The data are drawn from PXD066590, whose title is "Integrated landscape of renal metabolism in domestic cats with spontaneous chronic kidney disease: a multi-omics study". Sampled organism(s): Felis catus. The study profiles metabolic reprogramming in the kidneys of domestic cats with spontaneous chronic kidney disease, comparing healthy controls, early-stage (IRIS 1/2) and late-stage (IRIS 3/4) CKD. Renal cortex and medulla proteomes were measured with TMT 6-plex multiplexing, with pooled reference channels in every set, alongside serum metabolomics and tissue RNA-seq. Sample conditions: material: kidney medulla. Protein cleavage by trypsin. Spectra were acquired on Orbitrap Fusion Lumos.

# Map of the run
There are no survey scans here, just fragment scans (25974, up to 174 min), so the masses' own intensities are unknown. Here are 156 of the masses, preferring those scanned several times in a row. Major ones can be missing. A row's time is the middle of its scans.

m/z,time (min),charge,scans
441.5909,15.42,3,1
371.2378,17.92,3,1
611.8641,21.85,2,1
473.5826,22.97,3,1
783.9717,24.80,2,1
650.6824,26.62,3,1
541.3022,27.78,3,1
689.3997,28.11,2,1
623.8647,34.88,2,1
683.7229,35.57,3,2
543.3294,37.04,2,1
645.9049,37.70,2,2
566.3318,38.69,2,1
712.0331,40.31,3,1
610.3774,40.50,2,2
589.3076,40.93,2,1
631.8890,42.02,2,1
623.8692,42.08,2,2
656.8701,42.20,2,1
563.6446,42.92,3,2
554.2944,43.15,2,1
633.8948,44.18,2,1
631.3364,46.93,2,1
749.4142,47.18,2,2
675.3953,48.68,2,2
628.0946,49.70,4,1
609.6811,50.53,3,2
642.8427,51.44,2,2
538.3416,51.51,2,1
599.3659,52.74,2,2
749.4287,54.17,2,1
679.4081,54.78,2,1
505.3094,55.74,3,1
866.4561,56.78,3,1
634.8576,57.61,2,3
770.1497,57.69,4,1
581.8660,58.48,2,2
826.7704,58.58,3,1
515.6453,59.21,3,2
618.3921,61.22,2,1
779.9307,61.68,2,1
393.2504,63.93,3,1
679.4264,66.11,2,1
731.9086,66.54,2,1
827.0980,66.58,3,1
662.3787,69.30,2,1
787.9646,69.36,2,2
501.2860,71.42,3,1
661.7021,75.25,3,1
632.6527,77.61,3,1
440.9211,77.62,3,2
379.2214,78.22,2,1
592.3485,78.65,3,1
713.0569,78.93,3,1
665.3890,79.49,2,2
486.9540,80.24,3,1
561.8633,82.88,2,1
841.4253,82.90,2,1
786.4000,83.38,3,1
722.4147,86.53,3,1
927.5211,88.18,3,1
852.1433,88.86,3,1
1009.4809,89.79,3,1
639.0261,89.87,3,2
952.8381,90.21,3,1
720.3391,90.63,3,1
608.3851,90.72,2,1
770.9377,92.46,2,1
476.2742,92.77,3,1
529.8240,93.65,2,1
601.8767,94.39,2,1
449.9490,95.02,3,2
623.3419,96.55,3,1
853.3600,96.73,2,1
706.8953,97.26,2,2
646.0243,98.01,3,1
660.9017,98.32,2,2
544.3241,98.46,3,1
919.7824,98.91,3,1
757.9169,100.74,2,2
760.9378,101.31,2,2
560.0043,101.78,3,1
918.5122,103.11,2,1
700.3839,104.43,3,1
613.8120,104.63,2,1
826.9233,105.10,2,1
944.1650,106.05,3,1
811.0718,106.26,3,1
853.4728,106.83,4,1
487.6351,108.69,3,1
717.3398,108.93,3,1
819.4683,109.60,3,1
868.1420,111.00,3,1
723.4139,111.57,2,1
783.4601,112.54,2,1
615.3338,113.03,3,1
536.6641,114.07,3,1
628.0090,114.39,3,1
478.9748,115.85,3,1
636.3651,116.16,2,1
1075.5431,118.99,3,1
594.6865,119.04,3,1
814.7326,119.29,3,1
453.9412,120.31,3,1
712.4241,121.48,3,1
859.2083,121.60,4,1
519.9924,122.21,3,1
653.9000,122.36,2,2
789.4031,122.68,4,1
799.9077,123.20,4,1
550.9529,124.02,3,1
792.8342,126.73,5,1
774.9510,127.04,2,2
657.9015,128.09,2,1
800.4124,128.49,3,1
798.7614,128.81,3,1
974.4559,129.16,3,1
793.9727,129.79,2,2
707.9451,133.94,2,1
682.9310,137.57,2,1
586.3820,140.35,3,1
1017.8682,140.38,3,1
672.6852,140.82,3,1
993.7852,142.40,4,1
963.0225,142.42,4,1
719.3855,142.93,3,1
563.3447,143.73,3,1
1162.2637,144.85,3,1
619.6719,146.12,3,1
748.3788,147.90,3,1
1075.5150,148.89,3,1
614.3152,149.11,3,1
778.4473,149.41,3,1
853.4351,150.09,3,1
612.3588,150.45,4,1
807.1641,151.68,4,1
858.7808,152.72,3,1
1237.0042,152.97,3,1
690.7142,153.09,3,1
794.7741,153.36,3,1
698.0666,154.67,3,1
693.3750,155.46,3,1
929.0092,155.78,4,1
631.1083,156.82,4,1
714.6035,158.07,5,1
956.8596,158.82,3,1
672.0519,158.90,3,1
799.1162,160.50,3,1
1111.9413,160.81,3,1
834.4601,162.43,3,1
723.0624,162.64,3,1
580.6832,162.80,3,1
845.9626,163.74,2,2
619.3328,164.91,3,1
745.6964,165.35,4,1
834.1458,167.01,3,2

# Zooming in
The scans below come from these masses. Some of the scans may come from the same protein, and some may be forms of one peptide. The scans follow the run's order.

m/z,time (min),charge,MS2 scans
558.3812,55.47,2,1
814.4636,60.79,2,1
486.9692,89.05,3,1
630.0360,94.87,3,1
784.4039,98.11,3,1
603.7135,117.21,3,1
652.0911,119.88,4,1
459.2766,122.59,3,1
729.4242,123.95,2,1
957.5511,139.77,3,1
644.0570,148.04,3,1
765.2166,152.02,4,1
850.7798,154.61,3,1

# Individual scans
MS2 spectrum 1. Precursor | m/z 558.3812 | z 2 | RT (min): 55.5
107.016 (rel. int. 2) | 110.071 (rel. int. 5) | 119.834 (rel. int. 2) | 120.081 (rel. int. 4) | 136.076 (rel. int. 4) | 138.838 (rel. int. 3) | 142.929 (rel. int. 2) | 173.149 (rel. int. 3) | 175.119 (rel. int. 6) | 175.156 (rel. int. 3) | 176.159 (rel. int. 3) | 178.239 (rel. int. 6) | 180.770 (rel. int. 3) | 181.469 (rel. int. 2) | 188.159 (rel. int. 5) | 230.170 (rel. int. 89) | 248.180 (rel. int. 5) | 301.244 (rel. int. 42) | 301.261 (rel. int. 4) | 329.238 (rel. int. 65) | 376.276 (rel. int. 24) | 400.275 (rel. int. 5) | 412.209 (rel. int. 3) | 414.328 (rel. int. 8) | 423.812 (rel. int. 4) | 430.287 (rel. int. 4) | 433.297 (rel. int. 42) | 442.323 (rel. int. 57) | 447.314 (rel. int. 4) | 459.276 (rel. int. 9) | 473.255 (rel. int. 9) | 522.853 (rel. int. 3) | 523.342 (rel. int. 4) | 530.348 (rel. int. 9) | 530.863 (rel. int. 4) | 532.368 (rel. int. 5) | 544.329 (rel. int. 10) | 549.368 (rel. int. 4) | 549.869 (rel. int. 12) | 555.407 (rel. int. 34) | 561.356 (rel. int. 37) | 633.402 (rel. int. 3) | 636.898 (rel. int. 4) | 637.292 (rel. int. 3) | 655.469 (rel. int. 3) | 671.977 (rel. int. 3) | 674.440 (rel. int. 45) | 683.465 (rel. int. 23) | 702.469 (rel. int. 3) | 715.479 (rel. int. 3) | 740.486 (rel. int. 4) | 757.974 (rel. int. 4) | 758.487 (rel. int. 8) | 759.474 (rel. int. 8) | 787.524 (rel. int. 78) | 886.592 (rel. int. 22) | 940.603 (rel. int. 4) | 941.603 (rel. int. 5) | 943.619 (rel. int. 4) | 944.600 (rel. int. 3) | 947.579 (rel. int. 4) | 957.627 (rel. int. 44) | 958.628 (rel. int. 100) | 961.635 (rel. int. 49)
Explained peaks: none made
Candidate: not identified

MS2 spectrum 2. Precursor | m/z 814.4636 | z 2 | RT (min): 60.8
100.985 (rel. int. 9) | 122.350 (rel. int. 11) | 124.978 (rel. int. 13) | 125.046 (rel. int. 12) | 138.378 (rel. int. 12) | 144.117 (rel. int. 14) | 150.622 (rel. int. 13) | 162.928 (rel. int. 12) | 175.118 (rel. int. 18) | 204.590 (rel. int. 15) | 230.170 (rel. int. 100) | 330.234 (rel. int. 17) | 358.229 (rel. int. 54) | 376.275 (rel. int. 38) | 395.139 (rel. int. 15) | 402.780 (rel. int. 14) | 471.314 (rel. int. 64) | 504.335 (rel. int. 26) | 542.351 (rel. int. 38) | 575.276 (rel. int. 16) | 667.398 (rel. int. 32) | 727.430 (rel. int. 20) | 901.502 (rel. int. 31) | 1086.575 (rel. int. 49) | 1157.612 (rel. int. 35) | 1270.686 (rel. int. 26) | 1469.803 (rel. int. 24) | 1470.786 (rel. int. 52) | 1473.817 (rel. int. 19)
Explained peaks: 230.17 intact tag; 330.23 a1; 358.23 b1; 376.28 y1; 471.31 b2; 504.34 y2; 542.35 b3; 667.40 y3; 727.43 b5; 901.50 y5; 1086.58 y7; 1157.61 y8; 1270.69 y9
Candidate: [TMT6plex]-QLAGQSFYQK[TMT6plex] (confidence 99%)
Protein: Filamin binding LIM protein 1 (FBLIM1, A0ABI8ANN9)

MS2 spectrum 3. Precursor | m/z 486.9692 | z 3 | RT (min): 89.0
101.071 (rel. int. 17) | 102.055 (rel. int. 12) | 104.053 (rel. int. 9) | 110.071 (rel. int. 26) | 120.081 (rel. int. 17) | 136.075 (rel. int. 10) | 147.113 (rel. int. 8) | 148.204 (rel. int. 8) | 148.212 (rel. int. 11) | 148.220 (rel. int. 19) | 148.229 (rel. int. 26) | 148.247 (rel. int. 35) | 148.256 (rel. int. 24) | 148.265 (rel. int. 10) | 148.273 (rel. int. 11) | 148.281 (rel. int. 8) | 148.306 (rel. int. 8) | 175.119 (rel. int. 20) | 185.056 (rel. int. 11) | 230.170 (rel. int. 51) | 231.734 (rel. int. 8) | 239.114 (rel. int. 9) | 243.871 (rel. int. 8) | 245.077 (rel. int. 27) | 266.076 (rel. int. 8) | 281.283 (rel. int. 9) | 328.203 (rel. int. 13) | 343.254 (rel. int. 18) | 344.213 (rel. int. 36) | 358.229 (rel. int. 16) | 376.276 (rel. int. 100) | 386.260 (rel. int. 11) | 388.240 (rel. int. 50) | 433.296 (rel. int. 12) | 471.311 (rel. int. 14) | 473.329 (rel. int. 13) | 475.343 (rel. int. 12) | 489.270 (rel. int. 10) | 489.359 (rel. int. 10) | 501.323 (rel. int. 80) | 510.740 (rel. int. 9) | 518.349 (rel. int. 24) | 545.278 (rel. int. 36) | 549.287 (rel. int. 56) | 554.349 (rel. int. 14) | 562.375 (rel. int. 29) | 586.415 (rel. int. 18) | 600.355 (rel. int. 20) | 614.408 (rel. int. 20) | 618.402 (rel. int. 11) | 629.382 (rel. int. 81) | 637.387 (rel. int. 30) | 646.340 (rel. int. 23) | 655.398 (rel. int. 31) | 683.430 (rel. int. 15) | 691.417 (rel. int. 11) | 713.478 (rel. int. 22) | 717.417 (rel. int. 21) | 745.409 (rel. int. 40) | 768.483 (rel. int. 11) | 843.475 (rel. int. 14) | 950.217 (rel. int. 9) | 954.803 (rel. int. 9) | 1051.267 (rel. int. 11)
Explained peaks: 102.06 E immonium; 230.17 intact tag; 344.21 b1; 376.28 y1; 475.34 y2; 554.35 b3; 562.38 y3; 637.39 b4-H2O; 655.40 b4; 691.42 y4; 768.48 b5
Candidate: [TMT6plex]-NPLTLESVK[TMT6plex] (confidence 99%)
Protein: Phosphoglucomutase 2 (PGM2, A0ABI7YVM4)

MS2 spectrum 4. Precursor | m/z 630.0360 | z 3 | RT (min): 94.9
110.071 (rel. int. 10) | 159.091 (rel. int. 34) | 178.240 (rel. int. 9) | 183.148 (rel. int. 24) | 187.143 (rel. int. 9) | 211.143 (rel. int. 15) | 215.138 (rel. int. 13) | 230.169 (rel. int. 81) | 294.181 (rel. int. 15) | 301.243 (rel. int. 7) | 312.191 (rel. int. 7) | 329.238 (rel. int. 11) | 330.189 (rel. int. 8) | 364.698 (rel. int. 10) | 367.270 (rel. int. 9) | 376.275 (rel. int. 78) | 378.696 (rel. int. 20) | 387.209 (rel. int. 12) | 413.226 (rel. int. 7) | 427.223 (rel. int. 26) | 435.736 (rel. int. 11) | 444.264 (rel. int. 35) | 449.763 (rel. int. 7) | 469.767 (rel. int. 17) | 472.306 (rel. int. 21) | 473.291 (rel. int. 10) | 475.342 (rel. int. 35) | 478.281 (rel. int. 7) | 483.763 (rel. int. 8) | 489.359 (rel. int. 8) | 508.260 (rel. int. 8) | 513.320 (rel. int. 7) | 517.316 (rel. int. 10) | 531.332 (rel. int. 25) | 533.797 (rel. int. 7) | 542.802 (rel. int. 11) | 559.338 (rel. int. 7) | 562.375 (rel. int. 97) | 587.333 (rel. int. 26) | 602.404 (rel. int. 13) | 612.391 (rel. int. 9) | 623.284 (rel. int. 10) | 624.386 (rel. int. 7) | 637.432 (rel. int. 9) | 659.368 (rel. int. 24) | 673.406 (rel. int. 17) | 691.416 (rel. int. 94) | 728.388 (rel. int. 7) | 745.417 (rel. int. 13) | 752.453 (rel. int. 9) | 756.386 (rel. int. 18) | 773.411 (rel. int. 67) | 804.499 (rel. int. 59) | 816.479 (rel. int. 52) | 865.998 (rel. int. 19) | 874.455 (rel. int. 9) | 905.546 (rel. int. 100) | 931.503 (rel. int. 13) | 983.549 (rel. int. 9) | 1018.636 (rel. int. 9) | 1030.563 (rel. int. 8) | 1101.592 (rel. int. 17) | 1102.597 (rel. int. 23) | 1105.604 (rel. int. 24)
Against scan 3, the neutral mass is about 429.20 Da heavier. Recurring here: that scan's y1, y2, y3 and y4. Moved by the same mass: scan 3's b1 to 773.41 (b4 here), b3 to 983.55 (b6 here).
Explained peaks: 159.09 W immonium; 183.15 internal PL-CO; 187.14 internal LT-CO; 211.14 internal PL; 215.14 internal LT; 230.17 intact tag; 294.18 internal PLT-H2O; 312.19 internal PLT; 330.19 b3++; 376.28 y1; 378.70 b4-NH3++; 387.21 b4++; 427.22 b5-NH3++; 435.74 b5++; 472.31 internal K[TMT6plex]N; 473.29 internal DK[TMT6plex]; 475.34 y2; 483.76 b6-NH3++; 533.80 b7-H2O++; 542.80 b7++; 562.38 y3; 587.33 internal DK[TMT6plex]N; 659.37 b3; 673.41 y4-H2O; 691.42 y4; 745.42 a4; 756.39 b4-NH3; 773.41 b4; 804.50 y5; 905.55 y6; 983.55 b6; 1018.64 y7
Candidate: WDK[TMT6plex]NPLTLESVK[TMT6plex] (confidence 99%)
Protein: Phosphoglucomutase 2 (PGM2, A0ABI7YVM4)

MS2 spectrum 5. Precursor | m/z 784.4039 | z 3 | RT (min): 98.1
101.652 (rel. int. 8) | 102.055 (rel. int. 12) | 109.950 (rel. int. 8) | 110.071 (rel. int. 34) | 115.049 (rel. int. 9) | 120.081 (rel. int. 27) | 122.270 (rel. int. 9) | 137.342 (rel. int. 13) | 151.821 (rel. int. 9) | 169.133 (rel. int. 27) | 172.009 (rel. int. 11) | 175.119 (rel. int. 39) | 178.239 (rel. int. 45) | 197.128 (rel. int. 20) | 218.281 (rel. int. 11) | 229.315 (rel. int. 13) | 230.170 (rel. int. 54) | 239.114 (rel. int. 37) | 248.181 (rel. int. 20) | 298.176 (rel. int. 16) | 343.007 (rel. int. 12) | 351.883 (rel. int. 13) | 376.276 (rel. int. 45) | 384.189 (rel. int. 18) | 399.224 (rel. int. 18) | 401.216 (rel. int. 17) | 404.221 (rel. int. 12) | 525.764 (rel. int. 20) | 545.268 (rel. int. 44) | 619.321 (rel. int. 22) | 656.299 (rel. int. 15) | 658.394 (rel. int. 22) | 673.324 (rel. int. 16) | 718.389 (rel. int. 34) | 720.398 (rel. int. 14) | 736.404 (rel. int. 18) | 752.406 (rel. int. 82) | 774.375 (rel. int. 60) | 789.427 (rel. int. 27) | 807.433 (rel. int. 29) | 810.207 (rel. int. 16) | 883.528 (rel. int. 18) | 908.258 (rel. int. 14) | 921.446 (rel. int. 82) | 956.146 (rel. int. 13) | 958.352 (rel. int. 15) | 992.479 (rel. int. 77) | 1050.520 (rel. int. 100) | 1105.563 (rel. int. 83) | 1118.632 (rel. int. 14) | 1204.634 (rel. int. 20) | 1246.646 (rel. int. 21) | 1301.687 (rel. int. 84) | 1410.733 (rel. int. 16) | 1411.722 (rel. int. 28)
Explained peaks: 102.06 E immonium; 110.07 H immonium; 120.08 F immonium; 169.13 internal PV-CO; 175.12 y1; 197.13 internal PV; 239.11 b2; 298.18 internal PSL; 384.19 y3-NH3; 399.22 internal TPSL; 401.22 y3; 404.22 b8++; 525.76 b10++; 545.27 y5; 619.32 b6-H2O; 656.30 y6-NH3; 673.32 y6; 718.39 b7-H2O; 736.40 b7; 774.38 y7; 789.43 b15++; 807.43 b8; 921.45 y8; 992.48 y9; 1050.52 b10; 1105.56 y10; 1204.63 y11; 1246.65 b12; 1301.69 y12
Candidate: HTPSLTVANEPVLAFTQGSPER (confidence 99%)
Protein: Multifunctional fusion protein (ALDH4A1, A0ABI7YPM2)

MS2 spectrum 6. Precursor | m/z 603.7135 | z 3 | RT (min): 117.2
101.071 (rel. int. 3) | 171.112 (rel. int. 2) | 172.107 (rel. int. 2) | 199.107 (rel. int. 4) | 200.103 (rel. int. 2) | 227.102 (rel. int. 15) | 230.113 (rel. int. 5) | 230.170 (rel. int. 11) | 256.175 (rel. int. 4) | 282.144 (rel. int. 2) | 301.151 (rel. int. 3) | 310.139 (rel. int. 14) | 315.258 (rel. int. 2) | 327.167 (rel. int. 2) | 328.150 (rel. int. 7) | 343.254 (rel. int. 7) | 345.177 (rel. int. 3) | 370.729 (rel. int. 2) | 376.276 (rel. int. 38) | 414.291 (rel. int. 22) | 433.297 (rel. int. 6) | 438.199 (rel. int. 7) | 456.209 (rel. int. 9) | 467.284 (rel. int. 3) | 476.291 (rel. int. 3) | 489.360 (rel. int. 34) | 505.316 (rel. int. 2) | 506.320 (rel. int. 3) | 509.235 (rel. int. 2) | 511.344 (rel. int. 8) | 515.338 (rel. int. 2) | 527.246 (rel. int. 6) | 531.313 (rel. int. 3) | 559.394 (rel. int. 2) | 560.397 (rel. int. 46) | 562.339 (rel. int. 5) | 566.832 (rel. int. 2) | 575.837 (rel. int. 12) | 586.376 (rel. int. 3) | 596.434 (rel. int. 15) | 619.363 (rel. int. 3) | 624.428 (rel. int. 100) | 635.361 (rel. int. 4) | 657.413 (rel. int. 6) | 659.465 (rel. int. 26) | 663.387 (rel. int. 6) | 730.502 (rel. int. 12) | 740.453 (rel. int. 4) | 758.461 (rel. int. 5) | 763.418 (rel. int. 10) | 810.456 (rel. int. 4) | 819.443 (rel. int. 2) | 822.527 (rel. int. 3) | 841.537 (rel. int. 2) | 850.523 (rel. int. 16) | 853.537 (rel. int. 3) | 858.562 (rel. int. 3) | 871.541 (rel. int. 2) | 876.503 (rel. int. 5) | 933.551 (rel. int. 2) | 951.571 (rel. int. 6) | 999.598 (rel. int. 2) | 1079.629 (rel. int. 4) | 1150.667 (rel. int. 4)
Explained peaks: 101.07 Q immonium; 171.11 internal AV; 172.11 internal QA-CO; 199.11 internal PE-CO; 200.10 internal QA; 227.10 internal PE; 230.11 internal TQ; 230.17 intact tag; 301.15 internal TQA; 310.14 internal PET-H2O; 315.26 a1; 328.15 internal PET; 343.25 b1; 376.28 y1; 414.29 b2; 456.21 internal PETQ; 489.36 y2; 511.34 b3; 527.25 internal PETQA; 560.40 y3; 596.43 a4; 624.43 b4; 659.47 y4; 730.50 y5; 822.53 a6; 841.54 y6-NH3; 850.52 b6; 858.56 y6; 951.57 b7; 1079.63 b8; 1150.67 b9
Candidate: [TMT6plex]-LAPIPETQAVAIK[TMT6plex] (confidence 99%)
Protein: Podocalyxin (PODXL, A0ABI7WQR9)

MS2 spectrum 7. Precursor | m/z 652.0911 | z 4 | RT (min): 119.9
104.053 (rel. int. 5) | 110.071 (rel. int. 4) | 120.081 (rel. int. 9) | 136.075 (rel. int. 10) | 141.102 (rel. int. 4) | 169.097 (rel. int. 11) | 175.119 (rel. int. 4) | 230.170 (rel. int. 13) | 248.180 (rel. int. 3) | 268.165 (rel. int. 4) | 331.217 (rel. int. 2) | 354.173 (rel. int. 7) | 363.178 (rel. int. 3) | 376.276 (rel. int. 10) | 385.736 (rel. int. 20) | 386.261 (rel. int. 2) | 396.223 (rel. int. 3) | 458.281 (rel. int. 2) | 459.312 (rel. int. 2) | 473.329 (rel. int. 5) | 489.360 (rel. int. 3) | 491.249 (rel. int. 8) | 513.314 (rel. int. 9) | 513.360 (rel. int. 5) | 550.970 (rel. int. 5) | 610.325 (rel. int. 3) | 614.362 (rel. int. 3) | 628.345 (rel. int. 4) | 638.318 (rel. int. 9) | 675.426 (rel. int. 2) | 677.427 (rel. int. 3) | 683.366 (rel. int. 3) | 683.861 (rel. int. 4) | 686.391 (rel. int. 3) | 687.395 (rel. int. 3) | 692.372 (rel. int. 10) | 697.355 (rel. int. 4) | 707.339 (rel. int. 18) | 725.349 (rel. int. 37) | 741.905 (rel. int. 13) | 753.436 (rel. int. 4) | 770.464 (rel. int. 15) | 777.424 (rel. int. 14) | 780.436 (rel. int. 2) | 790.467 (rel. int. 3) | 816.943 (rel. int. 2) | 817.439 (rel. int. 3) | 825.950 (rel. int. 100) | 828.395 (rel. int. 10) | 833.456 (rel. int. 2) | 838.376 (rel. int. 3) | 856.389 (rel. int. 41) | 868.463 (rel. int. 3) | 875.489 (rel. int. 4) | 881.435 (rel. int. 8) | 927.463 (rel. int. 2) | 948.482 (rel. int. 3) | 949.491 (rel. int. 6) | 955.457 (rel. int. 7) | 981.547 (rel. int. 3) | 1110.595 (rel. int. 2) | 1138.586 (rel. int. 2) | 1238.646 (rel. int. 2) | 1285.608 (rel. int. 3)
Explained peaks: 104.05 M immonium; 120.08 F immonium; 141.10 internal PA-CO; 169.10 internal PA; 175.12 y1; 230.17 intact tag; 268.17 internal VPA; 331.22 b1; 385.74 y6++; 396.22 internal PAVQ; 491.25 b2; 513.31 y4; 550.97 y14+++; 610.33 a3; 628.35 y10++; 638.32 b3; 683.37 y11-H2O++; 683.86 y11-NH3++; 692.37 y11++; 697.36 a4; 707.34 b4-H2O; 725.35 b4; 741.91 y12++; 753.44 y6-NH3; 770.46 y6; 777.42 y13++; 816.94 y14-H2O++; 817.44 y14-NH3++; 825.95 y14++; 828.40 a5; 838.38 b5-H2O; 856.39 b5; 868.46 y7-NH3; 875.49 y15++; 927.46 a6; 955.46 b6; 981.55 y8-NH3; 1110.60 y9-NH3; 1238.65 y10-NH3
Candidate: [TMT6plex]-TC[Carbamidomethyl]FSMVPAVQQELDTRPQLR (confidence 99%)
Protein: Isochorismatase domain containing 2 (A0ABI7ZZQ1)

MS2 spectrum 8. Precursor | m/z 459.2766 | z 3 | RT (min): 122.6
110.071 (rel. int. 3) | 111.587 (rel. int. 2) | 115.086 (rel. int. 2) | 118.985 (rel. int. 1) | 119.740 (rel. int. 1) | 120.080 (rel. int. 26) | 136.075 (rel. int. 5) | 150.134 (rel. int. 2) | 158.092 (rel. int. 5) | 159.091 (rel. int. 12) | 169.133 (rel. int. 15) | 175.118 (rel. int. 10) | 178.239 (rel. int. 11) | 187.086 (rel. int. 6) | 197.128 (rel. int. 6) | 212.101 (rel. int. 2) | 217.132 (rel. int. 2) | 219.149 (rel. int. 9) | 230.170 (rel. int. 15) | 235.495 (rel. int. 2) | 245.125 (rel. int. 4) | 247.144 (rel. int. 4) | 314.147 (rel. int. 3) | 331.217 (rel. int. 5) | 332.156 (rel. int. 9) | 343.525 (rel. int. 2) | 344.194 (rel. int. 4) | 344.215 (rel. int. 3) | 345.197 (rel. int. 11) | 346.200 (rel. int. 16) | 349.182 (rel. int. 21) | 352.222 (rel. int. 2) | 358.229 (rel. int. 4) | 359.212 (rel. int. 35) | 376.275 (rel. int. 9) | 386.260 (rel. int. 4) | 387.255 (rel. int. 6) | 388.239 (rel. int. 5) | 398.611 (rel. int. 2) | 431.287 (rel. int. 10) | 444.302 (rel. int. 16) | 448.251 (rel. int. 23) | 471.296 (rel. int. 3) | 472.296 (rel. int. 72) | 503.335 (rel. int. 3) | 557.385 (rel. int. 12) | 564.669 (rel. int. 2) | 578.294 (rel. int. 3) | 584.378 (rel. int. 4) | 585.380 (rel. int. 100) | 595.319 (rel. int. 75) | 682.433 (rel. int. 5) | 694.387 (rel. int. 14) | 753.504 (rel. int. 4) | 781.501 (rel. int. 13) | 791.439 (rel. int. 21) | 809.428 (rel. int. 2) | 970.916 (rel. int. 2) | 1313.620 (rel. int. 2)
Explained peaks: 120.08 F immonium; 158.09 y1-NH3; 169.13 internal PV-CO; 175.12 y1; 197.13 internal PV; 219.15 internal VF-CO; 230.17 intact tag; 245.13 y2-NH3; 247.14 internal VF; 331.22 a1; 332.16 y3-NH3; 344.19 internal PVF; 349.18 y3; 359.21 b1; 444.30 a2; 448.25 y4; 472.30 b2; 557.39 a3; 578.29 y5-NH3; 585.38 b3; 595.32 y5; 682.43 b4; 694.39 y6; 753.50 a5; 781.50 b5; 791.44 y7
Candidate: [TMT6plex]-EIIPVFVSSR (confidence 99%)
Protein: Acetyl-CoA acetyltransferase 2 (HMGCLL1, A0ABI7Z4M2)

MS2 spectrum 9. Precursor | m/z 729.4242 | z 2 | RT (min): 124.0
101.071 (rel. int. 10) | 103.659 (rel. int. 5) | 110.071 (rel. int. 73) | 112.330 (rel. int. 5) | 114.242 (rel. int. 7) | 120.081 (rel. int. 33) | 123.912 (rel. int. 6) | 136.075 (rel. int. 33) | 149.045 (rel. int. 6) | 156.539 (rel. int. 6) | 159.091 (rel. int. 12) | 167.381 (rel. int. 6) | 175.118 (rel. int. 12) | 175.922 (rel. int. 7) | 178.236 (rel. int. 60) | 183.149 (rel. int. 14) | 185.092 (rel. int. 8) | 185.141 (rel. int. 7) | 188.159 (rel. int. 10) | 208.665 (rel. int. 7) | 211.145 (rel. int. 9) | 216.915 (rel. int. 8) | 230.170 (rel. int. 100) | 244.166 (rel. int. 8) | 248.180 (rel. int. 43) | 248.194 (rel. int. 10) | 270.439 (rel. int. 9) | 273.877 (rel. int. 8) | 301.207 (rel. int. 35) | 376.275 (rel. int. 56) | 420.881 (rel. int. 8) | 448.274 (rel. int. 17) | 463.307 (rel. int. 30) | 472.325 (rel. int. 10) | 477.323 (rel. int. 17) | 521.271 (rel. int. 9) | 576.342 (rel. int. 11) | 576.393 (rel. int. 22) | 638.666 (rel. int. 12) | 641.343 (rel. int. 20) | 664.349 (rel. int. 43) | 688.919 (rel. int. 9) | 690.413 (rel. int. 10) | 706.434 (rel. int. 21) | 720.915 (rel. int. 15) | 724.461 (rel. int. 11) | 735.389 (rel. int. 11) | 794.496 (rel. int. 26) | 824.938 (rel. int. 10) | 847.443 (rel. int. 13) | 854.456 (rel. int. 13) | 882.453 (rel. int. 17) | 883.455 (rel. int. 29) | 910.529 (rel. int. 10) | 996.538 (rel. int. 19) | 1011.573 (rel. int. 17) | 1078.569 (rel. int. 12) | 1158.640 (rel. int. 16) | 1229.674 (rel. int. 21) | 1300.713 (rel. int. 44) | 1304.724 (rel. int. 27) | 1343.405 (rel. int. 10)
Explained peaks: 120.08 F immonium; 230.17 intact tag; 301.21 b1; 376.28 y1; 448.27 b2; 463.31 y2; 576.39 y3; 664.35 b4; 706.43 y4-NH3; 720.92 precursor-NH3++; 735.39 b5; 794.50 y5; 854.46 a6; 882.45 b6
Candidate: [TMT6plex]-AFTDAFLSK[TMT6plex] (confidence 99%)
Protein: ADP-ribosyl cyclase/cyclic ADP-ribose hydrolase 1 (CD38, A0ABI7YHT3)

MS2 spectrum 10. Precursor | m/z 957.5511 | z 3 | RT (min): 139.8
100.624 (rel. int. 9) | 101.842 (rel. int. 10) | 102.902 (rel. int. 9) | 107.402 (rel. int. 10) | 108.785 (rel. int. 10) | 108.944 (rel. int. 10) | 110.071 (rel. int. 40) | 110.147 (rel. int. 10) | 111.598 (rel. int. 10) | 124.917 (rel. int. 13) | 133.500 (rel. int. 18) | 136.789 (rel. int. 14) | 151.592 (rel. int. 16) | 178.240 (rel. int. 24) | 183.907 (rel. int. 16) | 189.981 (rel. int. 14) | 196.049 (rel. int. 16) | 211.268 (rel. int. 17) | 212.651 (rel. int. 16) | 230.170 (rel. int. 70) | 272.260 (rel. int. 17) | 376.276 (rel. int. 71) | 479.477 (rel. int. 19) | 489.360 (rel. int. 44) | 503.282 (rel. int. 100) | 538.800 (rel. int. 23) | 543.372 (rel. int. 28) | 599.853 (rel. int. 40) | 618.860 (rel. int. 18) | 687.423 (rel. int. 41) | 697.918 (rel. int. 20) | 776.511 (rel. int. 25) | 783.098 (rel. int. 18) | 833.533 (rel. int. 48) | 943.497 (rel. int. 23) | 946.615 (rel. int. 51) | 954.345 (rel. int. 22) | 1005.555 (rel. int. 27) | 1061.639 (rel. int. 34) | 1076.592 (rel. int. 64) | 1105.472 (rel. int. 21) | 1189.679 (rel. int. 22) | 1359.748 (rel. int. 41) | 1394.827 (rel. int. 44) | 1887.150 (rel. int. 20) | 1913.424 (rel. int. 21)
Explained peaks: 110.07 H immonium; 230.17 intact tag; 376.28 y1; 489.36 y2; 543.37 b3; 599.85 y9++; 687.42 b5; 697.92 y11++; 776.51 y5; 833.53 y6; 946.62 y7; 1005.56 b8; 1061.64 y8; 1076.59 b9; 1189.68 b10; 1359.75 b12-H2O; 1394.83 y11
Candidate: [TMT6plex]-TVIGSFNGALSTVPVHDLGSTVIK[TMT6plex] (confidence 99%)
Protein: Acetyl-CoA acetyltransferase 2 (HMGCLL1, A0ABI7Z4M2)

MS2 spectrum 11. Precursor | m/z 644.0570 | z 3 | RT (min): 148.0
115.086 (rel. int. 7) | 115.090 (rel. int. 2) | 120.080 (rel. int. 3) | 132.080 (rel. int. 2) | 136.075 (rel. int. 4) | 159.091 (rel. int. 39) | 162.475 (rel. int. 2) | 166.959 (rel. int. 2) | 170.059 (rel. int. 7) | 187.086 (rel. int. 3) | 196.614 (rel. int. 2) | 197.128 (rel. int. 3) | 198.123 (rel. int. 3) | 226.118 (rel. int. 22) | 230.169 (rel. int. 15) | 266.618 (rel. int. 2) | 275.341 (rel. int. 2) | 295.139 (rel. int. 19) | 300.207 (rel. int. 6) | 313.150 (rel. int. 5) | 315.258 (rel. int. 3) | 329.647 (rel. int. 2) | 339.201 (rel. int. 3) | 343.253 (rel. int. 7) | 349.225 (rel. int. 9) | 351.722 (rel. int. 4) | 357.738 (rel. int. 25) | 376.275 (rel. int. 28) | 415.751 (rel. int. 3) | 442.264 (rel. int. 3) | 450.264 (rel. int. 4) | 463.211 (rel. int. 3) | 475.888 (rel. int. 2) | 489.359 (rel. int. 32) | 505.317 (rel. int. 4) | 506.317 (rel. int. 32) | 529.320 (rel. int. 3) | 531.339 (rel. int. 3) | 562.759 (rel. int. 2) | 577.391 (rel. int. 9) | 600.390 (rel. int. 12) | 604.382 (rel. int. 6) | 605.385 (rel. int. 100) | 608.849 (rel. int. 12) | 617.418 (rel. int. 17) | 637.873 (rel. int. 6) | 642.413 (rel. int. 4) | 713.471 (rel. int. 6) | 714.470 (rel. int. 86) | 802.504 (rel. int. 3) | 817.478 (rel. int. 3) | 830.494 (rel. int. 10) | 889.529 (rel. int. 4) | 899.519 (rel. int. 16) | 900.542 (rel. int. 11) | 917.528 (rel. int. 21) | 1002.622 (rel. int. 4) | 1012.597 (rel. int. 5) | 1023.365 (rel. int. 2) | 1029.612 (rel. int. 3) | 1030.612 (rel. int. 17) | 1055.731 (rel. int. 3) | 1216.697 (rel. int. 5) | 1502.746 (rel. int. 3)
Explained peaks: 136.08 Y immonium; 159.09 W immonium; 197.13 internal VP; 198.12 internal PQ-CO; 226.12 internal PQ; 230.17 intact tag; 295.14 internal PQS-H2O; 313.15 internal PQS; 315.26 a1; 339.20 internal PQI; 343.25 b1; 349.23 y4-NH3++; 357.74 y4++; 376.28 y1; 442.26 y5-NH3++; 489.36 y2; 506.32 b2; 577.39 a3; 600.39 y3-NH3; 605.39 b3; 617.42 y3; 714.47 y4; 802.50 a5; 830.49 b5; 889.53 a6; 899.52 b6-H2O; 900.54 y5; 917.53 b6; 1002.62 a7; 1012.60 b7-H2O; 1030.61 b7; 1216.70 b8
Candidate: [TMT6plex]-LYVPQSLWPQIK[TMT6plex] (confidence 99%)
Protein: Multifunctional fusion protein (ALDH4A1, A0ABI7YPM2)

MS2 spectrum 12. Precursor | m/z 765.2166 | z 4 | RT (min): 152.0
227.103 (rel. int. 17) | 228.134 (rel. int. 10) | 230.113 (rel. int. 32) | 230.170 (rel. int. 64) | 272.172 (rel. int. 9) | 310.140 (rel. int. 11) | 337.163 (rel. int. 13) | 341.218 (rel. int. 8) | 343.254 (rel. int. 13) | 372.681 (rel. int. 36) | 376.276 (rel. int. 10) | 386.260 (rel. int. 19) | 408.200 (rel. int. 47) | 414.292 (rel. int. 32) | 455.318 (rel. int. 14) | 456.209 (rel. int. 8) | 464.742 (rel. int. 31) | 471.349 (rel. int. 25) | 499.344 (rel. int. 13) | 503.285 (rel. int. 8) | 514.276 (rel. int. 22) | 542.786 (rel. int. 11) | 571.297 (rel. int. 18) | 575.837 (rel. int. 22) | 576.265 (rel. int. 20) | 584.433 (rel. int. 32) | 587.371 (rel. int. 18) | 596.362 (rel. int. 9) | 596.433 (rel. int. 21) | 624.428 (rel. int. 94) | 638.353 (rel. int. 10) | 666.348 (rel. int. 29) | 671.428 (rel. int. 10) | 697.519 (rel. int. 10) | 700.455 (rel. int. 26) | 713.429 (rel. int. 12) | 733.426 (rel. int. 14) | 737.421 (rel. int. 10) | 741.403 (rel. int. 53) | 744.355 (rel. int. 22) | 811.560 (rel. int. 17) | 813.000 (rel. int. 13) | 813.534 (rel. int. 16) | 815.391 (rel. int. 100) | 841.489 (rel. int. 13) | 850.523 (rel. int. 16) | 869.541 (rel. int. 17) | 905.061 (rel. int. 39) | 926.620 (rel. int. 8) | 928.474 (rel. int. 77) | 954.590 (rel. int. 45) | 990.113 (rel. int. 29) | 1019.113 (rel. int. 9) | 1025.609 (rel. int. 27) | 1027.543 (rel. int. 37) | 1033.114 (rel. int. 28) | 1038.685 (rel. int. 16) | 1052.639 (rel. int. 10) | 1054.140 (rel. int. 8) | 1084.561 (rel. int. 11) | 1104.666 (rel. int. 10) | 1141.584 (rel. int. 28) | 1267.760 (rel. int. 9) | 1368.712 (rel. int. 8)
Against scan 6, the neutral mass is about 1248.72 Da heavier. Shared peaks include scan 6's b1, b2, b4 and b6.
Explained peaks: 230.17 intact tag; 272.17 y2; 341.22 internal NLL; 343.25 b1; 414.29 b2; 456.21 internal PETQ; 596.43 a4; 624.43 b4; 666.35 internal PIPETQ; 671.43 internal AIK[TMT6plex]E; 713.43 y6; 813.00 y12++; 841.49 y7; 850.52 b6; 869.54 y13++; 905.06 y14++; 990.11 y16++; 1025.61 y9; 1052.64 b16++; 1054.14 y17++; 1104.67 y18++
Candidate: [TMT6plex]-LAPIPETQAVAIK[TMT6plex]EIAIQTNLLPR (confidence 99%)
Protein: Podocalyxin (PODXL, A0ABI7WQR9)

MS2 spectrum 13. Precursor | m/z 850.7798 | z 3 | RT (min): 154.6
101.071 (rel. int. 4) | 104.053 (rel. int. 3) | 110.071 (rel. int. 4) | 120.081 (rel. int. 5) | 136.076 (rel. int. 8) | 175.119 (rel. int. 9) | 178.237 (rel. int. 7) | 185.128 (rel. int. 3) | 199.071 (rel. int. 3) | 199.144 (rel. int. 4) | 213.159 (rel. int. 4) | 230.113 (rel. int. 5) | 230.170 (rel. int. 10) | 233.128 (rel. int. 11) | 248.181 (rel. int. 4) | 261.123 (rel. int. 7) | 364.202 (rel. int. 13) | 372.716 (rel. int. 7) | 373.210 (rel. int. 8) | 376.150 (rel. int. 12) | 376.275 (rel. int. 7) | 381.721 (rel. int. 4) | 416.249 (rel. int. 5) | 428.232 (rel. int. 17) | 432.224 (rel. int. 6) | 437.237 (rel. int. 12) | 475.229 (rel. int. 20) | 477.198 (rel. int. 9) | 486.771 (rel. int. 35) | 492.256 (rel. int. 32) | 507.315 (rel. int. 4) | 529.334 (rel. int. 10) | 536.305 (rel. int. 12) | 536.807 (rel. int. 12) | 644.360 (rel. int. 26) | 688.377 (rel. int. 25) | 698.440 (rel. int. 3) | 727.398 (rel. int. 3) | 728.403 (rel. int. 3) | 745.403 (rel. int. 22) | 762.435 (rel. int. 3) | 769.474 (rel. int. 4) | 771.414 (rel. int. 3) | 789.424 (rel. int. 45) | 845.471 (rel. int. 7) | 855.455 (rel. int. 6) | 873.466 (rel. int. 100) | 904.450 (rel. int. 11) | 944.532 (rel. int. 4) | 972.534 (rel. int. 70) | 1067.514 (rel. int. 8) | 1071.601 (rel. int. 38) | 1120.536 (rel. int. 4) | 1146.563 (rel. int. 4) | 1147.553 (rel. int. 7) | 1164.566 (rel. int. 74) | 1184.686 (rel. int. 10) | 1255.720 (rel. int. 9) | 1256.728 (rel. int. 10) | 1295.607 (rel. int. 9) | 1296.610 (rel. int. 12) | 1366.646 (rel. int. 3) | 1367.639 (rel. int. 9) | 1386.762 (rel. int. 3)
Explained peaks: 101.07 Q immonium; 104.05 M immonium; 136.08 Y immonium; 175.12 y1; 185.13 internal LA; 199.14 internal VV; 213.16 internal VL; 230.11 internal TQ; 230.17 intact tag; 233.13 internal PY-CO; 261.12 internal PY; 376.15 internal PYD; 416.25 b1; 475.23 y4-NH3; 477.20 internal PYDT; 492.26 y4; 529.33 b2; 644.36 b3; 688.38 y6; 727.40 b4-H2O; 745.40 b4; 771.41 y7-H2O; 789.42 y7; 845.47 a5; 855.46 b5-H2O; 873.47 b5; 904.45 y8; 944.53 a6; 972.53 b6; 1067.51 y9; 1071.60 b7; 1146.56 y10-H2O; 1164.57 y10; 1184.69 b8; 1255.72 b9; 1256.73 b9 isotope; 1295.61 y11; 1296.61 y11 isotope; 1366.65 y12; 1386.76 b10
Candidate: [TMT6plex]-WLDTQVVLAMPYDTPVPGYR (confidence 99%)
Protein: Alpha-1,4 glucan phosphorylase (PYGL, A0ABI7VWS2)

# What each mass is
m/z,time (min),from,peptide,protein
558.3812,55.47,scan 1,unassigned,-
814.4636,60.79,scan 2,[TMT6plex]-QLAGQSFYQK[TMT6plex],FBLIM1
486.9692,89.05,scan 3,[TMT6plex]-NPLTLESVK[TMT6plex],PGM2
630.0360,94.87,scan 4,WDK[TMT6plex]NPLTLESVK[TMT6plex],PGM2
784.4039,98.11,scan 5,HTPSLTVANEPVLAFTQGSPER,ALDH4A1
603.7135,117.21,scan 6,[TMT6plex]-LAPIPETQAVAIK[TMT6plex],PODXL
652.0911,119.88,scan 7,[TMT6plex]-TC[Carbamidomethyl]FSMVPAVQQELDTRPQLR,Isochorismatase domain containing 2 (A0ABI7ZZQ1)
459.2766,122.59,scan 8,[TMT6plex]-EIIPVFVSSR,HMGCLL1
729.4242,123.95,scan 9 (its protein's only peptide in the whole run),[TMT6plex]-AFTDAFLSK[TMT6plex],CD38 (rests on one peptide)
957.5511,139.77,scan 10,[TMT6plex]-TVIGSFNGALSTVPVHDLGSTVIK[TMT6plex],HMGCLL1
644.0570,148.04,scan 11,[TMT6plex]-LYVPQSLWPQIK[TMT6plex],ALDH4A1
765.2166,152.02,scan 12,[TMT6plex]-LAPIPETQAVAIK[TMT6plex]EIAIQTNLLPR,PODXL
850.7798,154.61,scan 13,[TMT6plex]-WLDTQVVLAMPYDTPVPGYR,PYGL

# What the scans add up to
- Scans 3 and 4: 2 peptides of Phosphoglucomutase 2 (PGM2, A0ABI7YVM4). These scans cover residues 25-36 of its 612 residues.
- Scans 5 and 11: 2 peptides of Multifunctional fusion protein (ALDH4A1, A0ABI7YPM2). These scans cover residues 26-47 and 354-365 of its 607 residues.
- Scans 6 and 12: 2 peptides of Podocalyxin (PODXL, A0ABI7WQR9). These scans cover residues 419-442 of its 578 residues.
- Scans 8 and 10: 2 peptides of Acetyl-CoA acetyltransferase 2 (HMGCLL1, A0ABI7Z4M2). These scans cover residues 135-158 and 320-329 of its 516 residues.